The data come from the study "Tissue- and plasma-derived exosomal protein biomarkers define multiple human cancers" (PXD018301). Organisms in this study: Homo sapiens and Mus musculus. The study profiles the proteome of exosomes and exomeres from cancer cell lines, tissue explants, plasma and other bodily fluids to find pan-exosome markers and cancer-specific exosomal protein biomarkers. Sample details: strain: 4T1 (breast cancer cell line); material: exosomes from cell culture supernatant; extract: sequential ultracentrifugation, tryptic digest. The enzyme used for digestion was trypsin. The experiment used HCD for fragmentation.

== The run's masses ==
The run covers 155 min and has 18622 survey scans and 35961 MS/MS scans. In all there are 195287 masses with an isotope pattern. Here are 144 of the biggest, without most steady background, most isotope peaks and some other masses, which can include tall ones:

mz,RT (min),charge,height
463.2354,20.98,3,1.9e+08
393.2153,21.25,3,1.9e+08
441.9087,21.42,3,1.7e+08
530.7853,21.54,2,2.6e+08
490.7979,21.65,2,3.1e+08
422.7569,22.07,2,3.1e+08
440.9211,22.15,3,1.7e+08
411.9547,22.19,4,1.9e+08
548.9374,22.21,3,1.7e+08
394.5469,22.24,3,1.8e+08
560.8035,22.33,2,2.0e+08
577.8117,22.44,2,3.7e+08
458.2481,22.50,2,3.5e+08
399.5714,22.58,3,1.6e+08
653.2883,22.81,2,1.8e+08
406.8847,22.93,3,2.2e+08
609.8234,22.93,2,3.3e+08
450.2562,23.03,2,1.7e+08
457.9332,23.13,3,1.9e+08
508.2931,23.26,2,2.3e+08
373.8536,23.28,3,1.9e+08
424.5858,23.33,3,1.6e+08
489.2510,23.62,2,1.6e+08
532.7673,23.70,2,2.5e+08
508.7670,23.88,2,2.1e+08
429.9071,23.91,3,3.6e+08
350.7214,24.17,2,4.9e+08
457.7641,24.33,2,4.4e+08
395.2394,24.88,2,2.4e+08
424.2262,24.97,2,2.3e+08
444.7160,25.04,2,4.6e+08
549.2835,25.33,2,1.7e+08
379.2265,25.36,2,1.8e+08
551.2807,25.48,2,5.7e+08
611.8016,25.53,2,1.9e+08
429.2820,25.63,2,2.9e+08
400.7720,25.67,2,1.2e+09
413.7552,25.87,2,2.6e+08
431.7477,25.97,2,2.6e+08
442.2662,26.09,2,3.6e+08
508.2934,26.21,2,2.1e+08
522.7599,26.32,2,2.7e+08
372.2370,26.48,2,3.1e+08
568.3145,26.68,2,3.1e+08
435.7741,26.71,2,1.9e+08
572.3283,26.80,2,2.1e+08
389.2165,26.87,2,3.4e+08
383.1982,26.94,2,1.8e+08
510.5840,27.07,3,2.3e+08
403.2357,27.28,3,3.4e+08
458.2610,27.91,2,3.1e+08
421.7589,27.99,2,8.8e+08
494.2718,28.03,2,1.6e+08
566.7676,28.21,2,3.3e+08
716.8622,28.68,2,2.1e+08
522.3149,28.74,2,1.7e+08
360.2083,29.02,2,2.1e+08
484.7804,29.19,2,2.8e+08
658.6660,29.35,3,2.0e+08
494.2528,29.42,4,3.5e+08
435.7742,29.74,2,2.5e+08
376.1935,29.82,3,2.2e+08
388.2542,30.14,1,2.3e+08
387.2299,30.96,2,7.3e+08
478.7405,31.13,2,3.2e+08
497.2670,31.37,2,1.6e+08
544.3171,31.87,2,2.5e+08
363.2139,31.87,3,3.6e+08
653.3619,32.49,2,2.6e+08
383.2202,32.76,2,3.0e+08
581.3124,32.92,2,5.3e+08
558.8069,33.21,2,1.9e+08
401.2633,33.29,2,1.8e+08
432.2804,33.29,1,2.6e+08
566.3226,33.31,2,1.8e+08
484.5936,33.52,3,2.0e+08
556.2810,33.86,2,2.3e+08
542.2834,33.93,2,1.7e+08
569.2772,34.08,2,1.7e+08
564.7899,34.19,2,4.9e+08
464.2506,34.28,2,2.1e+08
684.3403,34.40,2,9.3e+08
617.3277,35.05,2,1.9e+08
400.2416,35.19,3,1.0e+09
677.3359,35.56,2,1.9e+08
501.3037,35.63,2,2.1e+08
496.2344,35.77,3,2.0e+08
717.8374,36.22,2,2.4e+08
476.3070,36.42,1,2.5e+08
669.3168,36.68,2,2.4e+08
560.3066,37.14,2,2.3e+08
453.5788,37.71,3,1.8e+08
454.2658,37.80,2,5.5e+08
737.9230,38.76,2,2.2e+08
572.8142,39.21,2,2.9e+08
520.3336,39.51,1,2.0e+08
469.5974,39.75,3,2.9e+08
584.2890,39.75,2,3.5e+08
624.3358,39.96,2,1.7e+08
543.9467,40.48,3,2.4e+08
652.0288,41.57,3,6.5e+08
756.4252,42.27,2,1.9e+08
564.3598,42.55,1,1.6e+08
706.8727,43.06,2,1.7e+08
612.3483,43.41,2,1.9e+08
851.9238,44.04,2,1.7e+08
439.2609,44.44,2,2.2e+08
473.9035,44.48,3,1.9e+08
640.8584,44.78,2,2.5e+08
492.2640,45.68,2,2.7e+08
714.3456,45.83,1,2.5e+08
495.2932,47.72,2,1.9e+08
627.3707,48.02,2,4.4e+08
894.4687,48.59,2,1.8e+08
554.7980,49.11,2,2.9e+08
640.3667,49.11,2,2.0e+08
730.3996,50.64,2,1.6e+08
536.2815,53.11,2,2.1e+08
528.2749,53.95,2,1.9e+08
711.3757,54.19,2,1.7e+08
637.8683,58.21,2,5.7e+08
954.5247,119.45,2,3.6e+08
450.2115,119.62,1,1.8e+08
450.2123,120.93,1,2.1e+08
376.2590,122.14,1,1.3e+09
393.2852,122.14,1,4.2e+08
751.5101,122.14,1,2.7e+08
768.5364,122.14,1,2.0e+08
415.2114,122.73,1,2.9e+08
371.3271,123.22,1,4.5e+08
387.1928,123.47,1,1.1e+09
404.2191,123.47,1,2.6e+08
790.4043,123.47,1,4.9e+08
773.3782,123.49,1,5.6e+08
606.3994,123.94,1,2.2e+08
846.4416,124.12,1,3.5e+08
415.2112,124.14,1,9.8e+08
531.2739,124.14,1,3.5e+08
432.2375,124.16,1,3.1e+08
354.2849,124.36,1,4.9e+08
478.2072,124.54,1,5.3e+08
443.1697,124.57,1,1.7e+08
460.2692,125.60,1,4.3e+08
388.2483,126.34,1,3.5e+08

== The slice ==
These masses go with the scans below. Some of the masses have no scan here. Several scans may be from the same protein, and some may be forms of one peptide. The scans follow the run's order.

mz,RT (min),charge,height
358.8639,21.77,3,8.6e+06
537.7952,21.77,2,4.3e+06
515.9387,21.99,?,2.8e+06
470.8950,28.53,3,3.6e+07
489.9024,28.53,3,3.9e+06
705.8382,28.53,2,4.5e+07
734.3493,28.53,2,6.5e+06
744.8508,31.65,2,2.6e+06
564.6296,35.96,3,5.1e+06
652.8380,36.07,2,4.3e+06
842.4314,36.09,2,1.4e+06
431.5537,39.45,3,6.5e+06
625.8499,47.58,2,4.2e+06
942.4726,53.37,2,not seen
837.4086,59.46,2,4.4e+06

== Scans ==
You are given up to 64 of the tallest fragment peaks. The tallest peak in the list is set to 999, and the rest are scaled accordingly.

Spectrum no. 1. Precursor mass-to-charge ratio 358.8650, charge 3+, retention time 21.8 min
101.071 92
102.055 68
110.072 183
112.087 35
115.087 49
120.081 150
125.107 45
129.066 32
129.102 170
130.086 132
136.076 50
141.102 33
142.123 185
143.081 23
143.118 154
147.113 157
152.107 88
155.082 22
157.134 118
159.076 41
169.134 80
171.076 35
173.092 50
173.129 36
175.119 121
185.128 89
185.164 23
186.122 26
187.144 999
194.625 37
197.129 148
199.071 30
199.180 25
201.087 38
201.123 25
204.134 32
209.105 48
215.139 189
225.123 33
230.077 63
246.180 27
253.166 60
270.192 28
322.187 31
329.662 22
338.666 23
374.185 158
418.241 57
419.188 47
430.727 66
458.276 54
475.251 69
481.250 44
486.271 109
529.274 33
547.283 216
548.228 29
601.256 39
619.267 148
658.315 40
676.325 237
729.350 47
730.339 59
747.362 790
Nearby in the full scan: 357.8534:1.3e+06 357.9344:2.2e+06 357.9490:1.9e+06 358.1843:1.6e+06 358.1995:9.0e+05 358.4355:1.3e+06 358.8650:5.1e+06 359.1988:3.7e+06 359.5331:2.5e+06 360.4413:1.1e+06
Identified fragments: 147.113: y1; 418.241: y3; 547.283: y4; 676.325: y5; 338.666: y5^2; 747.362: y6; 374.185: y6^2; 430.727: y7^2; 481.250: y8^2; 215.139: b2; 129.102: y1-H2O; 130.086: y1-NH3; 529.274: y4-H2O; 658.315: y5-H2O; 329.662: y5-H2O^2; 729.350: y6-H2O; 730.339: y6-NH3; 197.129: b2-H2O; 187.144: a2; 157.134: int. IA-CO; 173.092: int. AE-CO; 185.128: int. IA; 201.087: int. AE; 102.055: immonium E; 112.087: immonium R-NH3
Assignment: LTIAEERDK
Match probability: 99%
Alternatives: none in contention
Source protein: Small ribosomal subunit protein eS4 (Rps4x, P62702) (or a close relative)

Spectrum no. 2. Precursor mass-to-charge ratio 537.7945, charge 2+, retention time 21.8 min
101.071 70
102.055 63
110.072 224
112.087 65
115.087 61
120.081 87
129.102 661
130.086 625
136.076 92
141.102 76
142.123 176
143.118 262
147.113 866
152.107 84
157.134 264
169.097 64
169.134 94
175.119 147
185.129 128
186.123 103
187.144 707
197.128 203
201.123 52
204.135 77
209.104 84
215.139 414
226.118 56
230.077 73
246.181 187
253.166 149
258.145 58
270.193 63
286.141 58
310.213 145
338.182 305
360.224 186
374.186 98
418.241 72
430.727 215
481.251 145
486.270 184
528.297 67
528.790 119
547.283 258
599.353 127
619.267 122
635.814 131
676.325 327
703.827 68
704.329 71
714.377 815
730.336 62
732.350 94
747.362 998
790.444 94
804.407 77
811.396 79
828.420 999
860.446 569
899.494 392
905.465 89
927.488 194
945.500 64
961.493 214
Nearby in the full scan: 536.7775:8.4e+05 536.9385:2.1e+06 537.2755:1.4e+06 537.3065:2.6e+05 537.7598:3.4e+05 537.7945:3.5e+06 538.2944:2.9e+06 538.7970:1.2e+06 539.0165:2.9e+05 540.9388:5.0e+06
Same neutral mass as scan 1, in a different charge state and at about the same time. Shared peaks include that scan's y1, y3, y4, y5, y6, y6^2, y7^2 and y8^2.
Identified fragments: 147.113: y1; 418.241: y3; 547.283: y4; 676.325: y5; 747.362: y6; 374.186: y6^2; 860.446: y7; 430.727: y7^2; 961.493: y8; 481.251: y8^2; 215.139: b2; 528.297: b5; 129.102: y1-H2O; 130.086: y1-NH3; 730.336: y6-NH3; 197.128: b2-H2O; 310.213: b3-H2O; 187.144: a2; 528.790: prec-H2O^2; 157.134: int. IA-CO; 185.129: int. IA; 102.055: immonium E; 112.087: immonium R-NH3
Assignment: LTIAEERDK
Match probability: 99%
Alternatives: none in contention
Source protein: Small ribosomal subunit protein eS4 (Rps4x, P62702) (or a close relative)

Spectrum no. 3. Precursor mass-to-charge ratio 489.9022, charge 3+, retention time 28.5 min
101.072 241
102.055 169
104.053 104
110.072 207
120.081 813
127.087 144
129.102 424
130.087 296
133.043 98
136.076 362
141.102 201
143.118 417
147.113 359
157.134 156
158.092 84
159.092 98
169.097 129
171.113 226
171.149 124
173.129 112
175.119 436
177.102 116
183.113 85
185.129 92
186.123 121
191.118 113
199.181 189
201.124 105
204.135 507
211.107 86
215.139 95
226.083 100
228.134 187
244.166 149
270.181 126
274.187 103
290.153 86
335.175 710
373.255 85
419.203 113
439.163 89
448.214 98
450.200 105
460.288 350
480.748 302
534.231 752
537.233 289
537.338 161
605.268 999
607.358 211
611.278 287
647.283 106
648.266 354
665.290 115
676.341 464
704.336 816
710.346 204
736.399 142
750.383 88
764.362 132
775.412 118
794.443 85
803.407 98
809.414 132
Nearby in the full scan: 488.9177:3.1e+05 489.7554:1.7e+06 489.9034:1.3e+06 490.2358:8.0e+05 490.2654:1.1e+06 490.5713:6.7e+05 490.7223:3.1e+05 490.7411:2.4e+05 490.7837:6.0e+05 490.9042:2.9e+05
Identified fragments: 147.113: y1; 335.175: y2; 450.200: y3; 537.233: y4; 665.290: y5; 764.362: y6; 419.203: b3; 534.231: b4; 605.268: b5; 704.336: b6; 803.407: b7; 129.102: y1-H2O; 130.087: y1-NH3; 647.283: y5-H2O; 648.266: y5-NH3; 676.341: a6; 775.412: a7; 143.118: int. AV-CO; 171.113: int. AV; 228.134: int. VQ; 270.181: int. AVV; 101.072: immonium Q; 104.053: immonium M; 120.081: immonium F
Assignment: RFDDAVVQSDM(cam)K
Match probability: 75%
Alternatives: none in contention
Source protein: Heat shock cognate 71 kDa protein (Hspa8, P63017), if the peptide is right

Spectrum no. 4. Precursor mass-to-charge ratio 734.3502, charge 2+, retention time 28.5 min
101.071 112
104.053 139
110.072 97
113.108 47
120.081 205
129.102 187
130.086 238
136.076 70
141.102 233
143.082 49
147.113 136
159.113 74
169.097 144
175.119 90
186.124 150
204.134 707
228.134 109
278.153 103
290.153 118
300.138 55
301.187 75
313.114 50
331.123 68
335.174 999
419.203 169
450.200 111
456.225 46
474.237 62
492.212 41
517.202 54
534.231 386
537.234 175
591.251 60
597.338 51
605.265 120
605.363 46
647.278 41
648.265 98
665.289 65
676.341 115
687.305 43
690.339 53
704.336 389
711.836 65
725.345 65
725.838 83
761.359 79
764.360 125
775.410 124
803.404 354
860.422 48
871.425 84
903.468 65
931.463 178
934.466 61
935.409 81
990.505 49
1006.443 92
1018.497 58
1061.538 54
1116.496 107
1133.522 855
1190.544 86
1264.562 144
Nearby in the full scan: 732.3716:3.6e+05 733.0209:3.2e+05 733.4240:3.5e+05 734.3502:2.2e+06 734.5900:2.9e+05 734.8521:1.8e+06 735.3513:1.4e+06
Identified fragments: 147.113: y1; 335.174: y2; 450.200: y3; 537.234: y4; 665.289: y5; 764.360: y6; 934.466: y8; 419.203: b3; 534.231: b4; 605.265: b5; 704.336: b6; 803.404: b7; 931.463: b8; 1018.497: b9; 1133.522: b10; 129.102: y1-H2O; 130.086: y1-NH3; 647.278: y5-H2O; 648.265: y5-NH3; 517.202: b4-NH3; 687.305: b6-NH3; 1116.496: b10-NH3; 676.341: a6; 775.410: a7; 903.468: a8; 990.505: a9; 725.345: prec-H2O^2; 725.838: prec-NH3^2; 228.134: int. VQ; 313.114: int. QSD-H2O; 331.123: int. QSD; 101.071: immonium Q; 104.053: immonium M; 120.081: immonium F
Assignment: RFDDAVVQSDM(cam)K
Match probability: 45%
Alternatives: RFDDAVVQSDMK(cam), probability 30%
Source protein: Heat shock cognate 71 kDa protein (Hspa8, P63017), if the peptide is right

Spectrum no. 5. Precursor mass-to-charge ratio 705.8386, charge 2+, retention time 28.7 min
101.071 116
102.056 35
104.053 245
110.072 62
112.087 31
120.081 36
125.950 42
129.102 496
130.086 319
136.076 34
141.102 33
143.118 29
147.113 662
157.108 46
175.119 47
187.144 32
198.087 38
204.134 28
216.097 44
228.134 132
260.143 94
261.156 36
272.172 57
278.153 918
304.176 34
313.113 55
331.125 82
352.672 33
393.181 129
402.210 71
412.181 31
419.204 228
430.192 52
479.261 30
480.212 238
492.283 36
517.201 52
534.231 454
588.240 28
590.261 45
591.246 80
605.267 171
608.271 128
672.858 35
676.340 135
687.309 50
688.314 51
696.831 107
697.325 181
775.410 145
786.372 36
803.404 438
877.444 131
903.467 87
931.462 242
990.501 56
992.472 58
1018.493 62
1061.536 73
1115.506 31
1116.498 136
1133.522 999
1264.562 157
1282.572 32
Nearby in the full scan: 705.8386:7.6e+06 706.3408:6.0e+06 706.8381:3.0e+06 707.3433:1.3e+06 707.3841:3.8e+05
Identified fragments: 147.113: y1; 278.153: y2; 393.181: y3; 480.212: y4; 608.271: y5; 877.444: y8; 992.472: y9; 304.176: b2; 419.204: b3; 534.231: b4; 605.267: b5; 352.672: b6^2; 803.404: b7; 402.210: b7^2; 931.462: b8; 1018.493: b9; 1133.522: b10; 1264.562: b11; 129.102: y1-H2O; 130.086: y1-NH3; 260.143: y2-H2O; 590.261: y5-H2O; 591.246: y5-NH3; 517.201: b4-NH3; 588.240: b5-NH3; 687.309: b6-NH3; 786.372: b7-NH3; 1115.506: b10-H2O; 1116.498: b10-NH3; 775.410: a7; 903.467: a8; 990.501: a9; 696.831: prec-H2O^2; 697.325: prec-NH3^2; 198.087: int. QS-H2O; 216.097: int. QS; 228.134: int. VQ; 313.113: int. QSD-H2O; 331.125: int. QSD; 430.192: int. VQSD; 101.071: immonium Q; 104.053: immonium M; 112.087: immonium R-NH3; 120.081: immonium F
Assignment: RFDDAVVQSDMK
Match probability: 99%
Alternatives: none in contention
Source protein: Heat shock cognate 71 kDa protein (Hspa8, P63017)

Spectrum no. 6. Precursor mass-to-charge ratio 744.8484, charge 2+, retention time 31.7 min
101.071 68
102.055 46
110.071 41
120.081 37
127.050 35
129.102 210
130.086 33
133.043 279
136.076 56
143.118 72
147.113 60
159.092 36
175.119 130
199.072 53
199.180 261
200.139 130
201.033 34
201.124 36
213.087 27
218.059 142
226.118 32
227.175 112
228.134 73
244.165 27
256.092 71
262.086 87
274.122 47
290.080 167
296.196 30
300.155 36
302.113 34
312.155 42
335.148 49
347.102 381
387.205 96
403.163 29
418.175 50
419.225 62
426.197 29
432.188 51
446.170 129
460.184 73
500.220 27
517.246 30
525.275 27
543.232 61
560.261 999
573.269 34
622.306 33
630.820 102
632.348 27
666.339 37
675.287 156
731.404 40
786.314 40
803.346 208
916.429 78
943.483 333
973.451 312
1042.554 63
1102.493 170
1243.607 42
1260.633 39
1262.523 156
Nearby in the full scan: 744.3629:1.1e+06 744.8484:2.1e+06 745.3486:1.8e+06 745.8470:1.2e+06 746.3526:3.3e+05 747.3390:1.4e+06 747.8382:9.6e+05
Identified fragments: 175.119: y1; 335.148: y2; 560.261: y4; 675.287: y5; 803.346: y6; 916.429: y7; 973.451: y8; 1102.493: y9; 1262.523: y10; 227.175: b2; 387.205: b3; 573.269: b5; 543.232: y4-NH3; 786.314: y6-NH3; 199.180: a2; 213.087: int. DP; 226.118: int. PQ; 262.086: int. C(cam)E-CO; 274.122: int. LC(cam); 290.080: int. C(cam)E; 300.155: int. EGL; 347.102: int. C(cam)EG; 403.163: int. LC(cam)E; 460.184: int. LC(cam)EG; 101.071: immonium Q; 102.055: immonium E; 133.043: immonium C(cam)
Assignment: LLC(cam)EGLQDPQC(cam)R
Match probability: 99%
Alternatives: none in contention
Source protein: Ribonuclease inhibitor (Rnh1, Q91VI7)

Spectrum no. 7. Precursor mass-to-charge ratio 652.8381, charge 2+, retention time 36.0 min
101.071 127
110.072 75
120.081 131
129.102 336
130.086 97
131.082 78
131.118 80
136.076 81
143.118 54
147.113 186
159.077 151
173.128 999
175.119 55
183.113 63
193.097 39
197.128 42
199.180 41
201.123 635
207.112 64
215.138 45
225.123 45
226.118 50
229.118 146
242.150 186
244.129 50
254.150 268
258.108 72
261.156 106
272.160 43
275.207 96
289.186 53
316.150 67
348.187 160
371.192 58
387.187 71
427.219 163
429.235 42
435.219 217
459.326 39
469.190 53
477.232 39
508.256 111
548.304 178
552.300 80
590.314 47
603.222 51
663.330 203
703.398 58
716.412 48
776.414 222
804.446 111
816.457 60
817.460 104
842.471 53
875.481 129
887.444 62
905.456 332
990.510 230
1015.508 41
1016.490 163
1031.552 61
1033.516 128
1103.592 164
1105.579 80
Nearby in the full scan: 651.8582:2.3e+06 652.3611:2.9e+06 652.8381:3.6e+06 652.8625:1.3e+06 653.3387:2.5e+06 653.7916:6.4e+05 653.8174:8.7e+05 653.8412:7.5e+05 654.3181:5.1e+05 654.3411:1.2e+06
Identified fragments: 147.113: y1; 261.156: y2; 348.187: y3; 435.219: y4; 548.304: y5; 663.330: y6; 776.414: y7; 905.456: y8; 1033.516: y9; 159.077: b2; 272.160: b3; 129.102: y1-H2O; 130.086: y1-NH3; 244.129: y2-NH3; 887.444: y8-H2O; 1015.508: y9-H2O; 1016.490: y9-NH3; 508.256: y9-H2O^2; 254.150: b3-H2O; 131.082: a2; 316.150: int. DLS; 371.192: int. LQE; 429.235: int. LDLS; 101.071: immonium Q
Assignment: ASLQELDLSSNK
Match probability: 99%
Alternatives: none in contention
Source protein: Ribonuclease inhibitor (Rnh1, Q91VI7)

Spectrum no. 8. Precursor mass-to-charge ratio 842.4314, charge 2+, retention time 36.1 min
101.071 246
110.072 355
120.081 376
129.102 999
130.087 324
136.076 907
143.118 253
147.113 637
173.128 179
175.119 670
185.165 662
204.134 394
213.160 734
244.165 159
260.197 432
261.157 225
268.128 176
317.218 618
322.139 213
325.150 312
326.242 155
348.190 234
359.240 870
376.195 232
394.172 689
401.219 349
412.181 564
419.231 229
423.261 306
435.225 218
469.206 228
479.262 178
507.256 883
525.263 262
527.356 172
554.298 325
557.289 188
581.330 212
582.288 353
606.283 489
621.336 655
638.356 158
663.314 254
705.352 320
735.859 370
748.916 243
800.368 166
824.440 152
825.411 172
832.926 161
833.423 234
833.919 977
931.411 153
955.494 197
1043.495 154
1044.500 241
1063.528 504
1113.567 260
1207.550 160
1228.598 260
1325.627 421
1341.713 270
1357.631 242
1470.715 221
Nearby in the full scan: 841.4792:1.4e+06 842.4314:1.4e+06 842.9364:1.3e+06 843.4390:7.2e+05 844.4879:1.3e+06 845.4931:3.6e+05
Identified fragments: 175.119: y1; 359.240: y3; 621.336: y5; 1470.715: y13; 1063.528: b10; 1325.627: b12; 663.314: b12^2; 833.423: prec-H2O^2; 833.919: prec-NH3^2; 110.072: immonium H; 120.081: immonium F
Assignment: RGEAHLAVNDFDLAR
Match probability: 90%
Alternatives: none in contention
Source protein: Peptidyl-prolyl cis-trans isomerase FKBP4 (Fkbp4, P30416)

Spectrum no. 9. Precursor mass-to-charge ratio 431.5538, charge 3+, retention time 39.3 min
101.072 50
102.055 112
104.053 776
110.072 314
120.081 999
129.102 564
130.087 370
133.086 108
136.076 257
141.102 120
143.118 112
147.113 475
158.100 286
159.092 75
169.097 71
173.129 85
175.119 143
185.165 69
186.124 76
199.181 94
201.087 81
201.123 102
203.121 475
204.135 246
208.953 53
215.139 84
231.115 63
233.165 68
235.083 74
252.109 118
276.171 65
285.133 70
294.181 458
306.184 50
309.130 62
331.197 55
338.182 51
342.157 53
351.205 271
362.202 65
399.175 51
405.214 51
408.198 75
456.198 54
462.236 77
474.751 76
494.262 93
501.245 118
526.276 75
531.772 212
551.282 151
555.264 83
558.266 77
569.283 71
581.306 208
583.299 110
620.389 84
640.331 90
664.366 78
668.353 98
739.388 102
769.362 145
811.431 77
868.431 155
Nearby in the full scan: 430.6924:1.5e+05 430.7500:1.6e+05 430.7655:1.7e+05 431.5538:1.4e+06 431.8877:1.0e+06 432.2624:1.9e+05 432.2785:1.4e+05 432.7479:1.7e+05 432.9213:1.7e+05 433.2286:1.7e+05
Identified fragments: 147.113: y1; 294.181: y2; 551.282: y4; 664.366: y5; 811.431: y6; 474.751: y7^2; 531.772: y8^2; 581.306: y9^2; 231.115: b2; 129.102: y1-H2O; 130.087: y1-NH3; 276.171: y2-H2O; 462.236: y3-H2O; 203.121: a2; 252.109: int. NH; 285.133: int. HF; 399.175: int. NHF; 104.053: immonium M; 110.072: immonium H; 120.081: immonium F
Assignment: MVNHFIAE(cam)FK
Match probability: 70%
Alternatives: none in contention
Source protein: Heat shock cognate 71 kDa protein (Hspa8, P63017), if the peptide is right

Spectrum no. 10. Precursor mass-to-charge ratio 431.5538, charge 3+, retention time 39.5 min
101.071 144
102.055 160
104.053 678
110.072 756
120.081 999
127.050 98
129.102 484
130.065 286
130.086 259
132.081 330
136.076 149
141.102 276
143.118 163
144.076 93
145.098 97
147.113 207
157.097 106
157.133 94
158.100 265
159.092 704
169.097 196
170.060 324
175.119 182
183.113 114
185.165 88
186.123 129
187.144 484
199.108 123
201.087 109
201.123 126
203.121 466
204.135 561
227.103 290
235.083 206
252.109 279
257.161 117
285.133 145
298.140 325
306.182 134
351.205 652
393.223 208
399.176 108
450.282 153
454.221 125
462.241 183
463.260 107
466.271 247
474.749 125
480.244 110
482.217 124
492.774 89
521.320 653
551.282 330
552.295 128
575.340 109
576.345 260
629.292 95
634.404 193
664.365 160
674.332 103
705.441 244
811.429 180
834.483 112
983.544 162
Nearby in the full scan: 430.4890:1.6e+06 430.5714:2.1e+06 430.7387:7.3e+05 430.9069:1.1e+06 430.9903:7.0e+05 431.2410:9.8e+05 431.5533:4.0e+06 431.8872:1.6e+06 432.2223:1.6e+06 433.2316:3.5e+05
Identified fragments: 147.113: y1; 480.244: y3; 551.282: y4; 664.365: y5; 811.429: y6; 474.749: y7^2; 482.217: b4; 129.102: y1-H2O; 130.086: y1-NH3; 203.121: a2; 454.221: a4; 399.176: int. NHF; 104.053: immonium M; 110.072: immonium H; 120.081: immonium F
Assignment: MVNHFIAE(cam)FK
Match probability: 40%
Alternatives: MVNHFIAEFK(cam), probability 5%
Source protein: Heat shock cognate 71 kDa protein (Hspa8, P63017), if the peptide is right

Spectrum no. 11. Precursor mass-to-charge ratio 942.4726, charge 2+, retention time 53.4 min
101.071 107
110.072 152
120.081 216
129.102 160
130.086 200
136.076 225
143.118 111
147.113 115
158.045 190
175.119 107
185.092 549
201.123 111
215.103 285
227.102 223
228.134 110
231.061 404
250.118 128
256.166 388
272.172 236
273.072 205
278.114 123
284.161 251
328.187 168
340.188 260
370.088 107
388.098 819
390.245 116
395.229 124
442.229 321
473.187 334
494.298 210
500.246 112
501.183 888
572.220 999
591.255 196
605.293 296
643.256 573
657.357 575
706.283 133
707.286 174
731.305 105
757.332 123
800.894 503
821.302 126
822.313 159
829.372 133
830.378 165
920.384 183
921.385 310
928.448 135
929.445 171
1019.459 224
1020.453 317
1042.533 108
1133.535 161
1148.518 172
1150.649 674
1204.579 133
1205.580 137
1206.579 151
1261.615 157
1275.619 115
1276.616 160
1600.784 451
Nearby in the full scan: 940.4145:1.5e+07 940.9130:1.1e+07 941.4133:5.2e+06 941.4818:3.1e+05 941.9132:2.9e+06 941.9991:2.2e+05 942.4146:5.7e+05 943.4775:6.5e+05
Identified fragments: 147.113: y1; 390.245: y3; 1148.518: y9; 1600.784: y13; 800.894: y13^2; 185.092: b2; 284.161: b3; 129.102: y1-H2O; 130.086: y1-NH3; 256.166: a3; 101.071: immonium Q
Assignment: (ac)-AAVPELLEQQEEDRSK
Match probability: 90%
Alternatives: none in contention
Source protein: Sorting nexin-5 (Snx5, Q9D8U8)

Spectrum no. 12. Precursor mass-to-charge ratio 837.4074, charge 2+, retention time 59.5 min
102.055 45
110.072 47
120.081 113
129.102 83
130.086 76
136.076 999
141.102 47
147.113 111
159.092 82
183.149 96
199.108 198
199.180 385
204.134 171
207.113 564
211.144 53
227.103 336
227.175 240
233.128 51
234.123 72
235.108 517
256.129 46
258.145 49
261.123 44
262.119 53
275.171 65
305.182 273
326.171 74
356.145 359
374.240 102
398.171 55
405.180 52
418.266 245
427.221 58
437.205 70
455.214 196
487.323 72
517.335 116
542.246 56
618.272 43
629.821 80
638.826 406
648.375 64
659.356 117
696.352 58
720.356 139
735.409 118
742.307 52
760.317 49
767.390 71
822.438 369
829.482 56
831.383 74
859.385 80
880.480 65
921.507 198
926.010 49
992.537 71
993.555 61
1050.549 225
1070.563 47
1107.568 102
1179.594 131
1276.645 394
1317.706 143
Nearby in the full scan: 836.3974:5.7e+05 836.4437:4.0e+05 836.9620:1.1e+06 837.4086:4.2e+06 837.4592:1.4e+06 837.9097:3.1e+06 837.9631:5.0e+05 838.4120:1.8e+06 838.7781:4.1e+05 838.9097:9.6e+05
Identified fragments: no assignments
Assignment: unidentified

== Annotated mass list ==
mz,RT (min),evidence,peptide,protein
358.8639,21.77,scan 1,LTIAEERDK,Rps4x (or a close relative)
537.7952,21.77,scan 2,LTIAEERDK,Rps4x (or a close relative)
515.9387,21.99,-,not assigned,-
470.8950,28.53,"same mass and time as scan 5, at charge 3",RFDDAVVQSDMK,Hspa8
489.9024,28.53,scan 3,RFDDAVVQSDM(cam)K (uncertain),"Hspa8, if the peptide is right"
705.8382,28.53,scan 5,RFDDAVVQSDMK,Hspa8
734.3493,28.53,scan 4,RFDDAVVQSDM(cam)K (only a guess),"Hspa8, if the peptide is right"
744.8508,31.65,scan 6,LLC(cam)EGLQDPQC(cam)R,Rnh1
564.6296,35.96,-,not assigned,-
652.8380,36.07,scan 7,ASLQELDLSSNK,Rnh1
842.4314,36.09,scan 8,RGEAHLAVNDFDLAR,Fkbp4
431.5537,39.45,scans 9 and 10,MVNHFIAE(cam)FK (uncertain),"Hspa8, if the peptide is right"
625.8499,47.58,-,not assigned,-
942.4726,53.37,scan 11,(ac)-AAVPELLEQQEEDRSK,Snx5
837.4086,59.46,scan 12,not assigned,-

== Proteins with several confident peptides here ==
- Scans 6 and 7: 2 peptides of Ribonuclease inhibitor (Rnh1, Q91VI7). These scans cover residues 127-138 and 222-233 of its 456 residues.